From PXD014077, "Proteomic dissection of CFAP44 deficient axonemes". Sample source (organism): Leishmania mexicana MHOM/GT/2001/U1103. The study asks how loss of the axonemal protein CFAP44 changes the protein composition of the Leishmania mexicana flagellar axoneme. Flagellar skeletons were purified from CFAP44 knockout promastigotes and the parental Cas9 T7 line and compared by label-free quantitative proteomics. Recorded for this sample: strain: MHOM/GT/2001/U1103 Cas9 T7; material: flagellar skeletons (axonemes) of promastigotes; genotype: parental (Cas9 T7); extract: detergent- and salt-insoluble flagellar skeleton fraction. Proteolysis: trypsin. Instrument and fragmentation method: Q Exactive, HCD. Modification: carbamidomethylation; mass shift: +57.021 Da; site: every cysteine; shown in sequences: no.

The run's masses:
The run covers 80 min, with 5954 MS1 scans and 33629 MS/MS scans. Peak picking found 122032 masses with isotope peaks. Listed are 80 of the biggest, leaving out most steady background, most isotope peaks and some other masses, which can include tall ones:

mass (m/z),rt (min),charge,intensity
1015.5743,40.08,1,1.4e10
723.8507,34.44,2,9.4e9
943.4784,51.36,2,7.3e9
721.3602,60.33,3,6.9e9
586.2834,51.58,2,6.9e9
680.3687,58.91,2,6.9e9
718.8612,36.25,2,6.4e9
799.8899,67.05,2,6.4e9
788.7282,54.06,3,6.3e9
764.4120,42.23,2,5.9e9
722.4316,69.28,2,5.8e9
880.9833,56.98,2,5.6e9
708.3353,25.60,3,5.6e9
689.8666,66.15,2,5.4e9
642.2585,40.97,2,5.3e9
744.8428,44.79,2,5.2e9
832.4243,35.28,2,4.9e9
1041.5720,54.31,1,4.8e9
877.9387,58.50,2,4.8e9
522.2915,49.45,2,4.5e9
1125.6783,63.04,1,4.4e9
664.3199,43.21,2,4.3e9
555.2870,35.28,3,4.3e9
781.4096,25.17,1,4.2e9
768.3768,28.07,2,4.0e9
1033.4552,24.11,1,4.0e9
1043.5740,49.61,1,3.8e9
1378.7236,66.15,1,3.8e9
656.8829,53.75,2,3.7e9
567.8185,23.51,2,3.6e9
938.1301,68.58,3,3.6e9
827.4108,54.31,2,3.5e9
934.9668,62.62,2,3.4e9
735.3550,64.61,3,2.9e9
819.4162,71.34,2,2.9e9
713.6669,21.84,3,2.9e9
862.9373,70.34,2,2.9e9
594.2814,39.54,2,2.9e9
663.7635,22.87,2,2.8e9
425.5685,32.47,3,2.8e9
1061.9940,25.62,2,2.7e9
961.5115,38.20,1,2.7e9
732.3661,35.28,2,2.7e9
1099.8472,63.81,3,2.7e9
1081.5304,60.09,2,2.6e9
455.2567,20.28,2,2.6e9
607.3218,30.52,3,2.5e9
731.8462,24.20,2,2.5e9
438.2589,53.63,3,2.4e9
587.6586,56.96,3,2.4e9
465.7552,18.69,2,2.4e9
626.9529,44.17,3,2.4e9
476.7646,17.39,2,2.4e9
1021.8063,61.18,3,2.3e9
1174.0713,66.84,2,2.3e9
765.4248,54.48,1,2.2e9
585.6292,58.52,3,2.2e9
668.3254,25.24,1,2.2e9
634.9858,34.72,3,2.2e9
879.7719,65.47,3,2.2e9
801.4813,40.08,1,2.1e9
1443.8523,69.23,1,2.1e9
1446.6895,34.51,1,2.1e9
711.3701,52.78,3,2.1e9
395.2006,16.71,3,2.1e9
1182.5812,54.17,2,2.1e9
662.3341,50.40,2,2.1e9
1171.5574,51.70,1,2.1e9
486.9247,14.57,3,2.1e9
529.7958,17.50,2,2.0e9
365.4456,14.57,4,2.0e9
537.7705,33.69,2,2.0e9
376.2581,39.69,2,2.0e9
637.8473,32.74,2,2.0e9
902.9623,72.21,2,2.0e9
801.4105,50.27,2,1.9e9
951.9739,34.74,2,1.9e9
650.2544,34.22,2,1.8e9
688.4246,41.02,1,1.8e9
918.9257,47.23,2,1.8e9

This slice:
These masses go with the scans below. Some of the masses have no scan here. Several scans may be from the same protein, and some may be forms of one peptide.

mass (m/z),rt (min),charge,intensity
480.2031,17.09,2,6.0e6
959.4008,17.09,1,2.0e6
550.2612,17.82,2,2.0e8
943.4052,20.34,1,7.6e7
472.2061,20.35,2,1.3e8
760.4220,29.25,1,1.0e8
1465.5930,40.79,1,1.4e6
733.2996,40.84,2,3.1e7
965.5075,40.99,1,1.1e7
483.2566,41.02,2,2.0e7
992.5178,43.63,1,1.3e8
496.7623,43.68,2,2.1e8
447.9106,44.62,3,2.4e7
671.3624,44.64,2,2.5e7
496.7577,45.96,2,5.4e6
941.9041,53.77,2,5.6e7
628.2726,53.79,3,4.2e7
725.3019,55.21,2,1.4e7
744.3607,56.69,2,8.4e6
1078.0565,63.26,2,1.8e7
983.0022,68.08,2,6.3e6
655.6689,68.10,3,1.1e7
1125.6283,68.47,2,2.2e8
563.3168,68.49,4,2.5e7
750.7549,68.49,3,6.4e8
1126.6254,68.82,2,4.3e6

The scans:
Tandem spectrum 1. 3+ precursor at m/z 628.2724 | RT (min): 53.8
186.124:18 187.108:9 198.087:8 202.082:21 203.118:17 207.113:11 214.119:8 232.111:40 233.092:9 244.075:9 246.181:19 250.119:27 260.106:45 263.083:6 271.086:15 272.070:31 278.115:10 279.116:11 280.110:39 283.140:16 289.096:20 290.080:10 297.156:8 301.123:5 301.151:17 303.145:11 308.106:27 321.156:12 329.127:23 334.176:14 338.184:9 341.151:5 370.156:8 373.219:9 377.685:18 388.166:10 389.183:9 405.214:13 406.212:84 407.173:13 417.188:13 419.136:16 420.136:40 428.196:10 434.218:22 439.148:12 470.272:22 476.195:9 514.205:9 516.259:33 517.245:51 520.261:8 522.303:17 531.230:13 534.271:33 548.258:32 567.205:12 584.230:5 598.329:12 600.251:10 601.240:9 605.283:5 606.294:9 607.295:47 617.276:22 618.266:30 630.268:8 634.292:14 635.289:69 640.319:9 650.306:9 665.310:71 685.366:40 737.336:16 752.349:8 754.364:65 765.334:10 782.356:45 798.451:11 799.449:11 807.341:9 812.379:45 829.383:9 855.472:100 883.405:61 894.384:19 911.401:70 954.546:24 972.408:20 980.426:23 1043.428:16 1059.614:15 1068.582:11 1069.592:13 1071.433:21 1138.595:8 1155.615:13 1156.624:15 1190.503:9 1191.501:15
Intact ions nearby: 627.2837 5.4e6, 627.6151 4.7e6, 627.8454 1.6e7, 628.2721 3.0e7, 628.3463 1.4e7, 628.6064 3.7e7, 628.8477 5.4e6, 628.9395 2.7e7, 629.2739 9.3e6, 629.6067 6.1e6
Fragment annotation:
246.181 y2
406.212 y3
534.271 y4
665.310 y5
812.379 y6
972.408 y7
278.115 b2
434.218 b3
548.258 b4
635.289 b5
782.356 b6
911.401 b7
1071.433 b8
389.183 y3-NH3
516.259 y4-H2O
517.245 y4-NH3
260.106 b2-H2O
417.188 b3-NH3
531.230 b4-NH3
617.276 b5-H2O
618.266 b5-NH3
765.334 b6-NH3
601.240 b9-NH3++
250.119 a2
520.261 a4
607.295 a5
754.364 a6
883.405 a7
388.166 int. QCV
407.173 int. FMQ
420.136 int. MQC
439.148 int. CFM
567.205 int. CFMQ
Peptide candidates:
1. NYRNSFECFMQCVK (almost certain)
Protein: ADP/ATP translocase (LMXM_19_0200, E9ARX1)
Likely co-fragmented peptide: VSNVGLYALYR, charge 2, m/z 627.85; its peaks: b2 187.108, b3 301.151, y2 338.184, y4 522.303, y5 685.366, y6 798.451, y7 855.472, y8 954.546, y9 1068.582, y10 1155.615

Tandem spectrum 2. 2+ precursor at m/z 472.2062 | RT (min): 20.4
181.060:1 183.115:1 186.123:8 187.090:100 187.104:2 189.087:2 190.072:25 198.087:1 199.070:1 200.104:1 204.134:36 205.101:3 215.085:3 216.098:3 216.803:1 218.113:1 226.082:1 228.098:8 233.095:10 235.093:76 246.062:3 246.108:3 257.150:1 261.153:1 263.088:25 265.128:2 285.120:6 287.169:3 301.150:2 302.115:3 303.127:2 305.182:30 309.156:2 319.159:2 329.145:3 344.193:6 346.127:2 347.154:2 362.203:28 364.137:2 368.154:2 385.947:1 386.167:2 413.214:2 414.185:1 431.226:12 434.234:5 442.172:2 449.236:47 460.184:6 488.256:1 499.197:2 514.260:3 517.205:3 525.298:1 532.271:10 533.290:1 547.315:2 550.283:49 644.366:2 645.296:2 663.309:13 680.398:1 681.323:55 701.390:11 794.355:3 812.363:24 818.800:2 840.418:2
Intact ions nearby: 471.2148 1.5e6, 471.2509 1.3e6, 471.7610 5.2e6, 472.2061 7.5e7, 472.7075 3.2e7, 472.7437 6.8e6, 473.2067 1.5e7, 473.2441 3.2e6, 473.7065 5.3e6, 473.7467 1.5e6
Fragment annotation:
204.134 y2
305.182 y3
362.203 y4
449.236 y5
550.283 y6
681.323 y7
812.363 y8
263.088 b2
186.123 y2-H2O
287.169 y3-H2O
344.193 y4-H2O
431.226 y5-H2O
532.271 y6-H2O
663.309 y7-H2O
794.355 y8-H2O
235.093 a2
189.087 int. TS
198.087 int. GTG-H2O
205.101 int. MT-CO
215.085 int. MT-H2O
216.098 int. GTG
228.098 int. TSG-H2O
233.095 int. MT
246.108 int. TSG
303.127 int. SGTG
346.127 int. MMT-H2O
347.154 int. TSGT
364.137 int. MMT
Peptide candidates:
1. MMMTSGTGK (almost certain)
Protein: ADP/ATP translocase (LMXM_19_0200, E9ARX1)

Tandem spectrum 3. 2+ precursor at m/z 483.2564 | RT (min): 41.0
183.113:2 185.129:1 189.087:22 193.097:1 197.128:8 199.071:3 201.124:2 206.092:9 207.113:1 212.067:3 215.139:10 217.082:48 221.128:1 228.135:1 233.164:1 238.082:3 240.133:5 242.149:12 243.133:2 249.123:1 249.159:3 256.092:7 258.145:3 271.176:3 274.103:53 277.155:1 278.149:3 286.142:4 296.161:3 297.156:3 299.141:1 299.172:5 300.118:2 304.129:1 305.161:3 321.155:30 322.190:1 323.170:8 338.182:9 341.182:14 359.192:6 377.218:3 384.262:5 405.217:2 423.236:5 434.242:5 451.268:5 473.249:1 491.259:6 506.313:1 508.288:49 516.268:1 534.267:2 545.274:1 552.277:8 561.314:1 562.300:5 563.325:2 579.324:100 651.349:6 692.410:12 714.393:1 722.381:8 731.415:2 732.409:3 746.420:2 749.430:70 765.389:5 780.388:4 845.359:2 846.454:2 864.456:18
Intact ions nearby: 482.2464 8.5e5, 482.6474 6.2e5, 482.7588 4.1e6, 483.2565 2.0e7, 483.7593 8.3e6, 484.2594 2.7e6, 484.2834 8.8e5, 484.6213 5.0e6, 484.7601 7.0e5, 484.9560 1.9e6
Fragment annotation:
338.182 y2
451.268 y3
508.288 y4
579.324 y5
692.410 y6
749.430 y7
864.456 y8
217.082 b2
274.103 b3
321.155 y2-NH3
434.242 y3-NH3
491.259 y4-NH3
562.300 y5-NH3
732.409 y7-NH3
846.454 y8-H2O
199.071 b2-H2O
256.092 b3-H2O
189.087 a2
185.129 int. LA
242.149 int. GLA
249.159 int. LY-CO
277.155 int. LY
286.142 int. DGL
299.172 int. GLAG
Peptide candidates:
1. TDGLAGLYR (almost certain)
Protein: ADP/ATP translocase (LMXM_19_0200, E9ARX1)

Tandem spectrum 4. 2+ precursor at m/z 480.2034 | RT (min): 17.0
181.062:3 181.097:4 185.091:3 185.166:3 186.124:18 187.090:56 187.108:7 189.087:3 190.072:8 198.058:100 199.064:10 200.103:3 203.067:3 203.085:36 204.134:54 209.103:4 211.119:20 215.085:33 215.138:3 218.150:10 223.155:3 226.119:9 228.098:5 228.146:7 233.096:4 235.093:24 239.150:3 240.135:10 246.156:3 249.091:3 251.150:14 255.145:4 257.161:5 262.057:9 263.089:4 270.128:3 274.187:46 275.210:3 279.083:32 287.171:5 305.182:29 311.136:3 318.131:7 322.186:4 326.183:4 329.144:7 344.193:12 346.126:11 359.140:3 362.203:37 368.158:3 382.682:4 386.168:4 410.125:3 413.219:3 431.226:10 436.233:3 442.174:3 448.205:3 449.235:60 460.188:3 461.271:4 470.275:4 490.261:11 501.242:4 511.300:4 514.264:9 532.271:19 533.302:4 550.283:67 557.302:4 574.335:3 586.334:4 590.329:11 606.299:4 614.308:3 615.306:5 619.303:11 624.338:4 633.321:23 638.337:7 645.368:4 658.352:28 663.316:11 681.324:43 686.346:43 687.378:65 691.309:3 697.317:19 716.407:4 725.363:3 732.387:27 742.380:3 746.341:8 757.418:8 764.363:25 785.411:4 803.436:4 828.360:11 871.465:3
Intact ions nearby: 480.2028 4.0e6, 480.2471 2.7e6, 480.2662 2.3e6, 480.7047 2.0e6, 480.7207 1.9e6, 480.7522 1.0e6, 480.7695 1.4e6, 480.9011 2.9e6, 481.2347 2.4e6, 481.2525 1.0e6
Relative to scan 2, the neutral mass is about 15.99 Da heavier. Recurring here: that scan's y2, y3, y4, y5, y6 and y7. Moved by the same mass: that scan's b2 to 279.083, y8 to 828.360.
Fragment annotation:
204.134 y2
305.182 y3
362.203 y4
449.235 y5
550.283 y6
681.324 y7
828.360 y8
279.083 b2
410.125 b3
186.124 y2-H2O
187.108 y2-NH3
287.171 y3-H2O
344.193 y4-H2O
431.226 y5-H2O
532.271 y6-H2O
663.316 y7-H2O
764.363 y8-CH4SO
215.085 b2-CH4SO
346.126 b3-CH4SO
448.205 parent-CH4SO++
Peptide candidates:
1. MM[Oxidation]MTSGTGK (highly likely)
Protein: ADP/ATP translocase (LMXM_19_0200, E9ARX1)
Likely co-fragmented peptide: ARLESEVR, charge 2, m/z 480.27; its peaks: b2 228.146, y2 274.187, b4 470.275, y4 490.261, b5 557.302, y5 619.303, b6 686.346, y6 732.387, b7 785.411

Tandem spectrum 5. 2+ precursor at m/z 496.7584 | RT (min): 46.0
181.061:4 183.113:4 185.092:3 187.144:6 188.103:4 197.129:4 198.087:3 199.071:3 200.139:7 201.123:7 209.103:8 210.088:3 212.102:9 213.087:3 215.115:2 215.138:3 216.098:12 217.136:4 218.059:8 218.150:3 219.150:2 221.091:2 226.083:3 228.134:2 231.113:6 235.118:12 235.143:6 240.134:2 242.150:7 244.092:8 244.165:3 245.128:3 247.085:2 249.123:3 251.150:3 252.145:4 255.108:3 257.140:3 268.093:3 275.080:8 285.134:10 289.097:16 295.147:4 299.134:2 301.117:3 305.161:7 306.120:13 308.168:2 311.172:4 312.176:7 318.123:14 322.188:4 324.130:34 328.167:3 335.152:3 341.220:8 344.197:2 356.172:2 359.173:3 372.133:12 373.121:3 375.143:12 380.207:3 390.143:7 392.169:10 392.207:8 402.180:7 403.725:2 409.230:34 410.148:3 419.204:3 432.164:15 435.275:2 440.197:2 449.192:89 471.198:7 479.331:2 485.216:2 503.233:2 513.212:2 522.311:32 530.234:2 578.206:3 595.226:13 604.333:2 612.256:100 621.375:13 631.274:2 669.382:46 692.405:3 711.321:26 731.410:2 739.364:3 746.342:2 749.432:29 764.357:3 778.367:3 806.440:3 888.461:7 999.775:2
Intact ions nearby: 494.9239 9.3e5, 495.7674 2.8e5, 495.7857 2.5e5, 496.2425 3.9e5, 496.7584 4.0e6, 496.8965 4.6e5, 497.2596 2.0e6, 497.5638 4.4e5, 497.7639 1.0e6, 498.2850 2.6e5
Fragment annotation:
322.188 y2
435.275 y3
522.311 y4
621.375 y5
692.405 y6
749.432 y7
244.092 b2
301.117 b3
305.161 y2-NH3
731.410 y7-H2O
226.083 b2-H2O
216.098 a2
Peptide candidates:
1. NEGAVSLFR (highly likely)
Protein: ADP/ATP translocase (LMXM_19_0200, E9ARX1)

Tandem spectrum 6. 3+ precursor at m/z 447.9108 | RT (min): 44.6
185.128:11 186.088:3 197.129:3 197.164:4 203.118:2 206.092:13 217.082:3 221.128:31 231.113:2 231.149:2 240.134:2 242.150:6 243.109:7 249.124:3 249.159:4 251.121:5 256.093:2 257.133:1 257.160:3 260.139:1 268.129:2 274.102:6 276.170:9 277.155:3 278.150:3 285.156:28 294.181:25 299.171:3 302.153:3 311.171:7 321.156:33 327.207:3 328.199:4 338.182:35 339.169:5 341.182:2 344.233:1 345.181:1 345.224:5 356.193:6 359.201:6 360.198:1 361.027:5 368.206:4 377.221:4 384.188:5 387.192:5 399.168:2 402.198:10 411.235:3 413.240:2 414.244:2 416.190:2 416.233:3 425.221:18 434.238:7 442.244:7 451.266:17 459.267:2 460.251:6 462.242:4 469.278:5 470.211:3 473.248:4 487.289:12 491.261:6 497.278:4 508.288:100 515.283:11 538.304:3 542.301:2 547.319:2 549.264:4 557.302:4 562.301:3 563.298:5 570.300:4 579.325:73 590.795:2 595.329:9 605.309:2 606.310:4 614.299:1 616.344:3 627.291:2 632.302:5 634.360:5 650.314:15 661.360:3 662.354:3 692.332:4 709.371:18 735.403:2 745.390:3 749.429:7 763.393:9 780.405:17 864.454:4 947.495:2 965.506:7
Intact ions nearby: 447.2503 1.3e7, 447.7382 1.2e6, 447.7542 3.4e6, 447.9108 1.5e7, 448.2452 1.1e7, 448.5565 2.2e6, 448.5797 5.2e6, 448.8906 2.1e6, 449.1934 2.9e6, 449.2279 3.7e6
Against scan 3, this peptide measures about 376.21 Da heavier. Recurring here: scan 3's y2, y3, y4, y5, y7 and y8. Moved by the same mass: scan 3's b3 to 650.314 (b6 here).
Fragment annotation:
338.182 y2
451.266 y3
508.288 y4
579.325 y5
749.429 y7
864.454 y8
965.506 y9
249.124 b2
377.221 b3
650.314 b6
763.393 b7
321.156 y2-NH3
434.238 y3-NH3
491.261 y4-NH3
562.301 y5-NH3
947.495 y9-H2O
231.113 b2-H2O
460.251 b4-H2O
632.302 b6-H2O
745.390 b7-H2O
221.128 a2
735.403 a7
217.082 int. TD
242.150 int. GLA
249.159 int. LY-CO
256.093 int. TDG-H2O
274.102 int. TDG
276.170 int. FK
277.155 int. LY
402.198 int. KTDG
Peptide candidates:
1. TFKTDGLAGLYR (almost certain)
Protein: ADP/ATP translocase (LMXM_19_0200, E9ARX1)
Likely co-fragmented peptide: LANGLMFK, charge 2, m/z 447.25; its peaks: b2 185.128, y2 294.181, b3 299.171, b4 356.193, y3 425.221, b5 469.278, y4 538.304, y5 595.329, y6 709.371, y7 780.405

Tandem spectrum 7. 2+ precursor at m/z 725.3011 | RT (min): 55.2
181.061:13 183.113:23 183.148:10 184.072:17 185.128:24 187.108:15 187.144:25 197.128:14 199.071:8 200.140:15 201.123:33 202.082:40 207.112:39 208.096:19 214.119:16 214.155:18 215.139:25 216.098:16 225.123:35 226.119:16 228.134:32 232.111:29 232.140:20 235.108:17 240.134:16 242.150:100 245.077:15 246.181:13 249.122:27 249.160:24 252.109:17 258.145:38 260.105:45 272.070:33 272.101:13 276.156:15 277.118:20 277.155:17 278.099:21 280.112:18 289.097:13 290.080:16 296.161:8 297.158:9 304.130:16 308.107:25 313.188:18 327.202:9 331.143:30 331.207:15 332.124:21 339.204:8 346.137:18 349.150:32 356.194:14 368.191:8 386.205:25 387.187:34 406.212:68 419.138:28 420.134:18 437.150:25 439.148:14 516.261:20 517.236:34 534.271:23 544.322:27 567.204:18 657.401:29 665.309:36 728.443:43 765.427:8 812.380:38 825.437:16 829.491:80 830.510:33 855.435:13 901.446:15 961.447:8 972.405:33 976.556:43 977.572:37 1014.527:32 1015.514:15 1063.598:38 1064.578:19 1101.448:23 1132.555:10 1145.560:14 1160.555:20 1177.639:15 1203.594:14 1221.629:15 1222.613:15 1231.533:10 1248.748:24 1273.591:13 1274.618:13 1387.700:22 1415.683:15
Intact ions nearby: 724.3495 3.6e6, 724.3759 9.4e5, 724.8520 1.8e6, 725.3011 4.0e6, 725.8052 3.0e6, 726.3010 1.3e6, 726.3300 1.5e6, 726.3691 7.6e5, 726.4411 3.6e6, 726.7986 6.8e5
Compared with scan 1, this peptide measures about 433.21 Da lighter. The peaks in common include scan 1's y2, y3, y4, y5, y6 and y7. Moved by the same mass: scan 1's b5 to 202.082 (b2 here), b6 to 349.150 (b3 here).
Fragment annotation:
246.181 y2
406.212 y3
534.271 y4
665.309 y5
812.380 y6
972.405 y7
1101.448 y8
202.082 b2
349.150 b3
516.261 y4-H2O
184.072 b2-H2O
331.143 b3-H2O
332.124 b3-NH3
Peptide candidates:
1. NSFECFMQCVK (almost certain)
Protein: ADP/ATP translocase (LMXM_19_0200, E9ARX1)
Likely co-fragmented peptide: LGTNSFTALNVVGR, charge 2, m/z 724.90; its peaks: y2 232.140, y3 331.207, b4 386.205, y5 544.322, y6 657.401, y7 728.443, y8 829.491, y9 976.556, y11 1177.639

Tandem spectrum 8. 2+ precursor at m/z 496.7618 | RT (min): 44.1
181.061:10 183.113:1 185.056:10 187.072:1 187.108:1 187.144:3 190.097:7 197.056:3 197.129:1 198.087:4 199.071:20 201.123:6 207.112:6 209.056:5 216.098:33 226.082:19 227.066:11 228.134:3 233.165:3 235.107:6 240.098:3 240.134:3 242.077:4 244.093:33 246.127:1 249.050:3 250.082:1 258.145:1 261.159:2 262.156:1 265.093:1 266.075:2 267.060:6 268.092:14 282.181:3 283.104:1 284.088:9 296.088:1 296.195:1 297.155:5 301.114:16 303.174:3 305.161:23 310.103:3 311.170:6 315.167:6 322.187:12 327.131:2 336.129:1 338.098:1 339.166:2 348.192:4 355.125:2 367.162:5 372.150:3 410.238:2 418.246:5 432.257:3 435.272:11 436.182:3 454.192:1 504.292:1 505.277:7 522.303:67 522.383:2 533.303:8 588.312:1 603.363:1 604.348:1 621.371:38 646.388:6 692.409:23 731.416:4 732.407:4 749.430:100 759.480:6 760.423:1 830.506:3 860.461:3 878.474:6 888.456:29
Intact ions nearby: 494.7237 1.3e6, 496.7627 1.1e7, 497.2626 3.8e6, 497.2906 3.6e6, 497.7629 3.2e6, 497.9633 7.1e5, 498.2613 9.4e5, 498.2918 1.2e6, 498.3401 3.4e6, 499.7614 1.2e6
The same precursor as scan 5, but 2 min earlier. Recurring here: scan 5's b2, b3, y2, y3, y4, y5, y6 and y7.
Fragment annotation:
322.187 y2
435.272 y3
522.303 y4
621.371 y5
692.409 y6
749.430 y7
878.474 y8
244.093 b2
301.114 b3
372.150 b4
305.161 y2-NH3
418.246 y3-NH3
504.292 y4-H2O
505.277 y4-NH3
603.363 y5-H2O
604.348 y5-NH3
731.416 y7-H2O
732.407 y7-NH3
860.461 y8-H2O
226.082 b2-H2O
227.066 b2-NH3
283.104 b3-H2O
284.088 b3-NH3
355.125 b4-NH3
454.192 b5-NH3
216.098 a2
183.113 int. SL-H2O
187.072 int. EG
187.108 int. VS
201.123 int. SL
228.134 int. GAV
233.165 int. LF-CO
240.134 int. AVS-H2O
258.145 int. AVS
261.159 int. LF
315.167 int. GAVS
348.192 int. SLF
Peptide candidates:
1. NEGAVSLFR (almost certain)
Protein: ADP/ATP translocase (LMXM_19_0200, E9ARX1)

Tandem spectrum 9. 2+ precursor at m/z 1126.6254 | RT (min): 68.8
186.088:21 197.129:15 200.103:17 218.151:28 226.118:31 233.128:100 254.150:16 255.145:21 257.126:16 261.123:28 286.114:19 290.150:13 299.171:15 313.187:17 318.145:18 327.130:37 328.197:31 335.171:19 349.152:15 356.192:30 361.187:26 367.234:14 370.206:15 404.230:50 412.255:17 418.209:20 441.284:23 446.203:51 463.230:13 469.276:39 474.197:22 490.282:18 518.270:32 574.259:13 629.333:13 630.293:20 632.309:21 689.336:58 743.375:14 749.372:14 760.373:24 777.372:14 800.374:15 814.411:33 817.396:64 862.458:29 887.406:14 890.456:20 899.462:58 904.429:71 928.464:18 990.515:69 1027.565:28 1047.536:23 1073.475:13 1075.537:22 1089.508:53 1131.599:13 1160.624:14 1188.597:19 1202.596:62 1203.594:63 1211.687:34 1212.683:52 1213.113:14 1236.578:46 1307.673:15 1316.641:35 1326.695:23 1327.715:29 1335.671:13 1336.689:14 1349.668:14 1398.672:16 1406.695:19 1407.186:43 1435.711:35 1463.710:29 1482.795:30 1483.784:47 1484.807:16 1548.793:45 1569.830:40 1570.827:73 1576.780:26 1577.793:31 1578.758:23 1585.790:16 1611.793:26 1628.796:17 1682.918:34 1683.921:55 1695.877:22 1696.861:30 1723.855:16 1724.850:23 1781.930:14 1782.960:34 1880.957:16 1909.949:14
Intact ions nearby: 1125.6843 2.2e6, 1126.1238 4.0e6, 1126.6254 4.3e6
Fragment annotation:
899.462 y7
1027.565 y8
1211.687 y10
1326.695 y11
1482.795 y13
1569.830 y14
1682.918 y15
356.192 b5
469.276 b6
328.197 a5
441.284 a6
1212.683 y10 isotope
1570.827 y14 isotope
1683.921 y15 isotope
Peptide candidates:
1. GVAGALVLSGVDAIKPYYISTR at M+2 (more likely than not)
Protein: ADP/ATP translocase (LMXM_19_0200, E9ARX1), if the peptide is right

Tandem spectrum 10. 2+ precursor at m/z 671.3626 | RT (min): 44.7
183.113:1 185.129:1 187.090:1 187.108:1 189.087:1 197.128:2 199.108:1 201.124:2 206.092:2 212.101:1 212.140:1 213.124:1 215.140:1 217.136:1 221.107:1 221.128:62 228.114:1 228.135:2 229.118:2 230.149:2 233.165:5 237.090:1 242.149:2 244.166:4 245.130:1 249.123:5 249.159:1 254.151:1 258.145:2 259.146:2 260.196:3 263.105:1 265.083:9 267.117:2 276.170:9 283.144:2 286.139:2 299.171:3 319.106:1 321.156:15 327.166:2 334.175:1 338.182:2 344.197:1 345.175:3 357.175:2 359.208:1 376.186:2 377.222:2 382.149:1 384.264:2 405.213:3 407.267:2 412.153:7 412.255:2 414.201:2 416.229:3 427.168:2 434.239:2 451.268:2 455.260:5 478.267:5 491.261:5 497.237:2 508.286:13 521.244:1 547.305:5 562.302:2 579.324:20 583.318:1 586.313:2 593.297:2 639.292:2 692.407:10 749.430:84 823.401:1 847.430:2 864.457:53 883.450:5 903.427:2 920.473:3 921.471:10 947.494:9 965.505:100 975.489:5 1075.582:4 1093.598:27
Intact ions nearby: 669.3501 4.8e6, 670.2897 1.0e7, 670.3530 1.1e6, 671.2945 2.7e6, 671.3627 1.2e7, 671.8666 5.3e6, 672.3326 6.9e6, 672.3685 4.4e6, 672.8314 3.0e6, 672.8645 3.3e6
The same neutral mass as scan 6, at another charge and at about the same time. Recurring here: that scan's b3, y2, y3, y4, y5, y7, y8 and y9.
Fragment annotation:
338.182 y2
451.268 y3
508.286 y4
579.324 y5
692.407 y6
749.430 y7
864.457 y8
965.505 y9
1093.598 y10
547.305 y10++
249.123 b2
377.222 b3
478.267 b4
593.297 b5
321.156 y2-NH3
434.239 y3-NH3
491.261 y4-NH3
562.302 y5-NH3
847.430 y8-NH3
947.494 y9-H2O
1075.582 y10-H2O
359.208 b3-H2O
221.128 a2
185.129 int. LA
212.140 int. KT-H2O
230.149 int. KT
242.149 int. GLA
276.170 int. FK
286.139 int. DGL
299.171 int. GLAG
327.166 int. KTD-H2O
334.175 int. GLY
345.175 int. KTD
357.175 int. DGLA
405.213 int. AGLY
Peptide candidates:
1. TFKTDGLAGLYR (almost certain)
Protein: ADP/ATP translocase (LMXM_19_0200, E9ARX1)

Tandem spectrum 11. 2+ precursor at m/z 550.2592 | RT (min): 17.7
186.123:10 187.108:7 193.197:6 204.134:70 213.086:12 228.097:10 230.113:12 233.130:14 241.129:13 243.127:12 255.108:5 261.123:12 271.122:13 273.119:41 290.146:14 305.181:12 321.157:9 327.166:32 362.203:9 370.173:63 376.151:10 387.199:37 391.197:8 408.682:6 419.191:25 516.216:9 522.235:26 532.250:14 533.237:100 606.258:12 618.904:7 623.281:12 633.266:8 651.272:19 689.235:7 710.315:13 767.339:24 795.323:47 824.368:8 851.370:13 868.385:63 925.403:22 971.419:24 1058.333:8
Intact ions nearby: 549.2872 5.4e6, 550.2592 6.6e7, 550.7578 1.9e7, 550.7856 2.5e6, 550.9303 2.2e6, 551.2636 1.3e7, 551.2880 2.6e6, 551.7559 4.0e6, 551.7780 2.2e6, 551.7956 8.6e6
Against scan 2, this peptide measures about 156.11 Da heavier. Shared peaks include scan 2's y2, y3 and y4. Shifted by that mass: that scan's b2 to 419.191 (b3 here).
Fragment annotation:
204.134 y2
305.181 y3
362.203 y4
419.191 b3
651.272 b5
795.323 b7
186.123 y2-H2O
187.108 y2-NH3
925.403 y9-H2O
271.122 b2-NH3
633.266 b5-H2O
391.197 a3
623.281 a5
767.339 a7
Peptide candidates:
1. RMMMTSGTGK (highly likely)
Protein: ADP/ATP translocase (LMXM_19_0200, E9ARX1)

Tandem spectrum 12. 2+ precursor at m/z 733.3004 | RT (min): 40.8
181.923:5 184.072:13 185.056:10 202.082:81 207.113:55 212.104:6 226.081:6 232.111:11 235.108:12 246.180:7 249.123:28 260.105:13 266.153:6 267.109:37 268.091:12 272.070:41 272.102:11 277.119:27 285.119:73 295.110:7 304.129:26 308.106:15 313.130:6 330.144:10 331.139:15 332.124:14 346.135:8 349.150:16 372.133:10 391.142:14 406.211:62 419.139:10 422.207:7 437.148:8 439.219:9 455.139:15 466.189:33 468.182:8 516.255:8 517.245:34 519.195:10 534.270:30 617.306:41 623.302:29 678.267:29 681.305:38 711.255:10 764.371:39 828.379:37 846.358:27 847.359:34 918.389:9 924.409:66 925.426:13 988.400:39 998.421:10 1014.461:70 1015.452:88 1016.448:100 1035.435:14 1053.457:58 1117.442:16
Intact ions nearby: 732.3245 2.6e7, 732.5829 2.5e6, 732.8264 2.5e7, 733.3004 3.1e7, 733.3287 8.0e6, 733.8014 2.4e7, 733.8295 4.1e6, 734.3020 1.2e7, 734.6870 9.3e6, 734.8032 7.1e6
Relative to scan 7, this peptide measures about 16.00 Da heavier. Shared peaks include that scan's b2, b3, y2, y3 and y4. Shifted by that mass: scan 7's y5 to 681.305, y6 to 828.379, y7 to 988.400, y8 to 1117.442.
Fragment annotation:
246.180 y2
406.211 y3
534.270 y4
681.305 y5
828.379 y6
988.400 y7
1117.442 y8
202.082 b2
349.150 b3
516.255 y4-H2O
517.245 y4-NH3
617.306 y5-CH4SO
764.371 y6-CH4SO
924.409 y7-CH4SO
184.072 b2-H2O
185.056 b2-NH3
331.139 b3-H2O
332.124 b3-NH3
419.139 int. FEC-H2O
437.148 int. FEC
455.139 int. CFM[Oxidation]
Peptide candidates:
1. NSFECFM[Oxidation]QCVK (almost certain)
Protein: ADP/ATP translocase (LMXM_19_0200, E9ARX1)

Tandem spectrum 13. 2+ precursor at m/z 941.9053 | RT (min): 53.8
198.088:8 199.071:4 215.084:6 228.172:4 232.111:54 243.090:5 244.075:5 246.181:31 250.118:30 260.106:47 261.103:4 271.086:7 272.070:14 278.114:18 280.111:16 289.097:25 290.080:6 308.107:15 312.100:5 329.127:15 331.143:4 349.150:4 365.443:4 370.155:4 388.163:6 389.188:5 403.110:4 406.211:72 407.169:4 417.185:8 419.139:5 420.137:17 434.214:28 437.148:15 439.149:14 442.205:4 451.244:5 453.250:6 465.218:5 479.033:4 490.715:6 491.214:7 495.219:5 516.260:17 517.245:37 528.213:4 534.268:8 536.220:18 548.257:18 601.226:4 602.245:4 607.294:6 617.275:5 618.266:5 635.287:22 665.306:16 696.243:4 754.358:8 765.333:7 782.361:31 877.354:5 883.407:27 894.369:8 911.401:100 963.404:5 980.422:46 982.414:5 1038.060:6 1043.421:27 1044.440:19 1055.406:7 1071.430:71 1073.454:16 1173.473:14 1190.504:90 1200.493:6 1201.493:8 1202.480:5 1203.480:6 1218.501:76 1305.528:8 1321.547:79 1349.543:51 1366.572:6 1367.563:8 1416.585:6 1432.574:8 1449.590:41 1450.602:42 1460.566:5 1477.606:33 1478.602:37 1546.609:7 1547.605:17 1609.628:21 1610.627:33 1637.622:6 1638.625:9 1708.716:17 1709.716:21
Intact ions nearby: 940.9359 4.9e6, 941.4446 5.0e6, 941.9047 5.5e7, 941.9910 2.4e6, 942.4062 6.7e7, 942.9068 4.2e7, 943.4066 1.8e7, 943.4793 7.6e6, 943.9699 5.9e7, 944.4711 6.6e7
Same neutral mass as scan 1, in a different charge state and at about the same time. The peaks in common include scan 1's b5, b6, b7, b8, y2, y3, y4 and y5.
Fragment annotation:
246.181 y2
406.211 y3
534.268 y4
665.306 y5
1449.590 y11
278.114 b2
434.214 b3
548.257 b4
635.287 b5
782.361 b6
911.401 b7
1071.430 b8
536.220 b8++
1218.501 b9
1349.543 b10
1477.606 b11
1637.622 b12
228.172 y2-H2O
389.188 y3-NH3
516.260 y4-H2O
517.245 y4-NH3
1432.574 y11-NH3
260.106 b2-H2O
417.185 b3-NH3
617.275 b5-H2O
618.266 b5-NH3
765.333 b6-NH3
894.369 b7-NH3
1200.493 b9-H2O
1460.566 b11-NH3
250.118 a2
607.294 a5
754.358 a6
883.407 a7
1190.504 a9
1321.547 a10
1609.628 a12
261.103 int. QC-CO
272.070 int. EC-H2O
280.111 int. CF-CO
289.097 int. QC
290.080 int. EC
308.107 int. CF
349.150 int. NSF
388.163 int. QCV
419.139 int. FEC-H2O
420.137 int. MQC
437.148 int. FEC
439.149 int. CFM
1201.493 b9-H2O isotope
1450.602 y11 isotope
1478.602 b11 isotope
1610.627 a12 isotope
1638.625 b12 isotope
Peptide candidates:
1. NYRNSFECFMQCVK (almost certain)
Protein: ADP/ATP translocase (LMXM_19_0200, E9ARX1)

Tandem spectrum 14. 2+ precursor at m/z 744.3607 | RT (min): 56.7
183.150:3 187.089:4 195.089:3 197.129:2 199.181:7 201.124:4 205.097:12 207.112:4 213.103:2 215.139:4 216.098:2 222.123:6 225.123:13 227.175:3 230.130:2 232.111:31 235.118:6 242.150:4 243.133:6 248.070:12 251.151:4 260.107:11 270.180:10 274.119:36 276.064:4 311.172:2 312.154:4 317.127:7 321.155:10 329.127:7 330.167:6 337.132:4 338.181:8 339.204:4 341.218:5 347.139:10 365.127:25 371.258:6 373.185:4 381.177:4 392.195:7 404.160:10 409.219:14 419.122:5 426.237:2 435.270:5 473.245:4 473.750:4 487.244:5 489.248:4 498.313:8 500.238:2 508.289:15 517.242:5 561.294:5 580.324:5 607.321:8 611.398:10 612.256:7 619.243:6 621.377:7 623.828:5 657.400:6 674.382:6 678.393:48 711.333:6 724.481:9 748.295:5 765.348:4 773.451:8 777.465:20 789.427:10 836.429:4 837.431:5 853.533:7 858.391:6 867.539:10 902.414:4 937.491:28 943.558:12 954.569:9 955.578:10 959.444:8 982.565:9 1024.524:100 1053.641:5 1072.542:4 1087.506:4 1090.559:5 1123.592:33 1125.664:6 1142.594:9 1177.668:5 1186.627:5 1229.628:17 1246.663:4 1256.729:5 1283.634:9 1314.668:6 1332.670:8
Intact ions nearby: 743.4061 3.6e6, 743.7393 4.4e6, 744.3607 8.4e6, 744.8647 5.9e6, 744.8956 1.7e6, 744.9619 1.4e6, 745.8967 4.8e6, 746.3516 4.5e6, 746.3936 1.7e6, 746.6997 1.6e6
Fragment annotation:
338.181 y2
409.219 y3
508.289 y4
621.377 y5
678.393 y6
777.465 y7
937.491 y8
1024.524 y9
1123.592 y10
1283.634 y11
205.097 b2
365.127 b3
321.155 y2-NH3
392.195 y3-NH3
187.089 b2-H2O
337.132 a3
270.180 int. VGI
317.127 int. CVG
329.127 int. CVS-H2O
341.218 int. GIVA
347.139 int. CVS
404.160 int. SCVG
Peptide candidates:
1. GFCVSCVGIVAYR (almost certain)
Protein: ADP/ATP translocase (LMXM_19_0200, E9ARX1)

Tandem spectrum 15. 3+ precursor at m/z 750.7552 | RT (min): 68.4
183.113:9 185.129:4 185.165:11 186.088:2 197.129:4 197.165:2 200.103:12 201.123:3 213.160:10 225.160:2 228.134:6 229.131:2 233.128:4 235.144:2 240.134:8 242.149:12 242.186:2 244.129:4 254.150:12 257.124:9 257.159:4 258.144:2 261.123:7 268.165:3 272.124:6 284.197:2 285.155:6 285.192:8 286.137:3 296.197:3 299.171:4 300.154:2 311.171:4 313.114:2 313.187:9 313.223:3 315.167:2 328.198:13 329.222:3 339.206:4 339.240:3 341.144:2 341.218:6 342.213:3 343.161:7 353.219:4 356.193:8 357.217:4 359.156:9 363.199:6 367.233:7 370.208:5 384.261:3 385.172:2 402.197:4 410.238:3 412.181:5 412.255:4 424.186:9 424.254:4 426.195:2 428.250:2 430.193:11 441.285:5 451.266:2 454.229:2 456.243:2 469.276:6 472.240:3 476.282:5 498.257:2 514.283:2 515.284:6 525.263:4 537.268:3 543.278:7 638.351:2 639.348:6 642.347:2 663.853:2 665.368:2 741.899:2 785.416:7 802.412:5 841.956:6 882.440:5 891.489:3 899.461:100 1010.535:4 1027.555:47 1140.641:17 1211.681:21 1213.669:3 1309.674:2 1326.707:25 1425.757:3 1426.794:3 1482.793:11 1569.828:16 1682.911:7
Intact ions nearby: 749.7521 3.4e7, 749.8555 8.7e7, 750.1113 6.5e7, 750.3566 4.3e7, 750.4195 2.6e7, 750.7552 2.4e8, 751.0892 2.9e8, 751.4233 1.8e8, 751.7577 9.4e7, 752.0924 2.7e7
Fragment annotation:
363.199 y3
476.282 y4
639.348 y5
802.412 y6
899.461 y7
1027.555 y8
514.283 y8++
1140.641 y9
1211.681 y10
1326.707 y11
663.853 y11++
1482.793 y13
741.899 y13++
1569.828 y14
785.416 y14++
1682.911 y15
841.956 y15++
891.489 y16++
228.134 b3
285.155 b4
356.193 b5
469.276 b6
311.171 y5-H2O++
882.440 y7-NH3
1010.535 y8-NH3
1309.674 y11-NH3
451.266 b6-H2O
257.159 a4
328.198 a5
441.285 a6
183.113 int. LS-H2O
185.129 int. AL
185.165 int. LV-CO
200.103 int. AGA
201.123 int. LS
213.160 int. LV
233.128 int. PY-CO
240.134 int. LSG-H2O
242.149 int. GAL
242.186 int. IK
244.129 int. SGV
258.144 int. LSG
261.123 int. PY
272.124 int. GVD
284.197 int. ALV
286.137 int. VDA
299.171 int. VAGA
300.154 int. DAI
313.187 int. AGAL
313.223 int. AIK
339.240 int. IKP
341.218 int. GALV
343.161 int. GVDA
359.156 int. SGVD
424.186 int. PYY
428.250 int. DAIK
537.268 int. PYYI
Peptide candidates:
1. GVAGALVLSGVDAIKPYYISTR (almost certain)
Protein: ADP/ATP translocase (LMXM_19_0200, E9ARX1)

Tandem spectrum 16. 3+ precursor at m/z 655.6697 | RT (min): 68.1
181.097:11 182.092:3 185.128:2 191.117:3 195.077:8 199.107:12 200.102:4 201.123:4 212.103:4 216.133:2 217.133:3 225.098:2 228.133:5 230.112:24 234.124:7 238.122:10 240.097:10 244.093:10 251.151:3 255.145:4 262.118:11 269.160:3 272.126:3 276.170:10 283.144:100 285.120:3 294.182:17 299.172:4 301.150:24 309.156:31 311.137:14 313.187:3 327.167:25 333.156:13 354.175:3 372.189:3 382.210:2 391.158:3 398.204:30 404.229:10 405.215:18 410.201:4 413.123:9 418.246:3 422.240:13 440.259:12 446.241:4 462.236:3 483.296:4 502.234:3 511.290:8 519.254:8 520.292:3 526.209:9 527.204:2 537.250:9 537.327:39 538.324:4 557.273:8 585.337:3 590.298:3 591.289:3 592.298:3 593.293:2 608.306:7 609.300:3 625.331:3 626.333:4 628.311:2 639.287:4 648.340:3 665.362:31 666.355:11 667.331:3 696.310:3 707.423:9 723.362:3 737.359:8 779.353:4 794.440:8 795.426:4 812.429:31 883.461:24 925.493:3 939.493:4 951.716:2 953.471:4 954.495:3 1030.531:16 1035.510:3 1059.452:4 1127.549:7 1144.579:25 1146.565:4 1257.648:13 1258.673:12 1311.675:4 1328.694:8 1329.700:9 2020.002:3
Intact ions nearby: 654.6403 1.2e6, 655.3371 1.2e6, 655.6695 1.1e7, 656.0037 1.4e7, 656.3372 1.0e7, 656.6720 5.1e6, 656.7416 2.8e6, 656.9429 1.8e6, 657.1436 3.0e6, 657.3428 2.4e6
Fragment annotation:
294.182 y2
422.240 y3
665.362 y5
812.429 y6
883.461 y7
1030.531 y8
1144.579 y9
1257.648 y10
1328.694 y11
311.137 b2
276.170 y2-H2O
404.229 y3-H2O
405.215 y3-NH3
519.254 y4-H2O
648.340 y5-NH3
398.204 y6-NH3++
1127.549 y9-NH3
1311.675 y11-NH3
283.144 a2
299.172 int. ALN
301.150 int. TQA
309.156 int. PTQ-H2O
313.187 int. QAL
327.167 int. PTQ
333.156 int. NFA
372.189 int. KDQ
391.158 int. DQF
446.241 int. ALNF
462.236 int. AFKD
511.290 int. PTQAL
625.331 int. PTQALN
1329.700 y11 isotope
Peptide candidates:
1. YFPTQALNFAFKDQFK (almost certain)
Protein: ADP/ATP translocase (LMXM_19_0200, E9ARX1)

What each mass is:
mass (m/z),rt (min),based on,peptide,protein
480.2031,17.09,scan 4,MM[Oxidation]MTSGTGK,ADP/ATP translocase (E9ARX1)
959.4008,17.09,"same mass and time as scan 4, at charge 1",MM[Oxidation]MTSGTGK,ADP/ATP translocase (E9ARX1)
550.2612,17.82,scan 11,RMMMTSGTGK,ADP/ATP translocase (E9ARX1)
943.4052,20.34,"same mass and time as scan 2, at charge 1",MMMTSGTGK,ADP/ATP translocase (E9ARX1)
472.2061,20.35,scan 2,MMMTSGTGK,ADP/ATP translocase (E9ARX1)
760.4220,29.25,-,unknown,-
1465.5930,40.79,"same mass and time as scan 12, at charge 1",NSFECFM[Oxidation]QCVK,ADP/ATP translocase (E9ARX1)
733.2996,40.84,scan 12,NSFECFM[Oxidation]QCVK,ADP/ATP translocase (E9ARX1)
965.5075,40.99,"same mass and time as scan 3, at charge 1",TDGLAGLYR,ADP/ATP translocase (E9ARX1)
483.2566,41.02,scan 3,TDGLAGLYR,ADP/ATP translocase (E9ARX1)
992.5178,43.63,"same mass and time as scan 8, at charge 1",NEGAVSLFR,ADP/ATP translocase (E9ARX1)
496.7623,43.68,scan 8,NEGAVSLFR,ADP/ATP translocase (E9ARX1)
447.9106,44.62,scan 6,TFKTDGLAGLYR,ADP/ATP translocase (E9ARX1)
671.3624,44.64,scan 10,TFKTDGLAGLYR,ADP/ATP translocase (E9ARX1)
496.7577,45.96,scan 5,NEGAVSLFR,ADP/ATP translocase (E9ARX1)
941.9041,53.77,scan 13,NYRNSFECFMQCVK,ADP/ATP translocase (E9ARX1)
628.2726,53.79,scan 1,NYRNSFECFMQCVK,ADP/ATP translocase (E9ARX1)
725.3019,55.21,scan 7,NSFECFMQCVK,ADP/ATP translocase (E9ARX1)
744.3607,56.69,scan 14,GFCVSCVGIVAYR,ADP/ATP translocase (E9ARX1)
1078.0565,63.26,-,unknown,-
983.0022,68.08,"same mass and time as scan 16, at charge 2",YFPTQALNFAFKDQFK,ADP/ATP translocase (E9ARX1)
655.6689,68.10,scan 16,YFPTQALNFAFKDQFK,ADP/ATP translocase (E9ARX1)
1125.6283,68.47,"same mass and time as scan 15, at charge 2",GVAGALVLSGVDAIKPYYISTR,ADP/ATP translocase (E9ARX1)
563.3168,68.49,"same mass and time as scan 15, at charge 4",GVAGALVLSGVDAIKPYYISTR,ADP/ATP translocase (E9ARX1)
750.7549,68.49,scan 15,GVAGALVLSGVDAIKPYYISTR,ADP/ATP translocase (E9ARX1)
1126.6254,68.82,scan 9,GVAGALVLSGVDAIKPYYISTR at M+2 (uncertain),"ADP/ATP translocase (E9ARX1), if the peptide is right"

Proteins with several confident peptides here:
- Scans 1, 2, 3, 4, 5, 6, 7, 8, 10, 11, 12, 13, 14, 15 and 16: 10 peptides of ADP/ATP translocase (LMXM_19_0200, E9ARX1). These scans cover residues 97-112, 181-205, 251-283 and 292-313 of its 317 residues. Scan 9 may belong here too.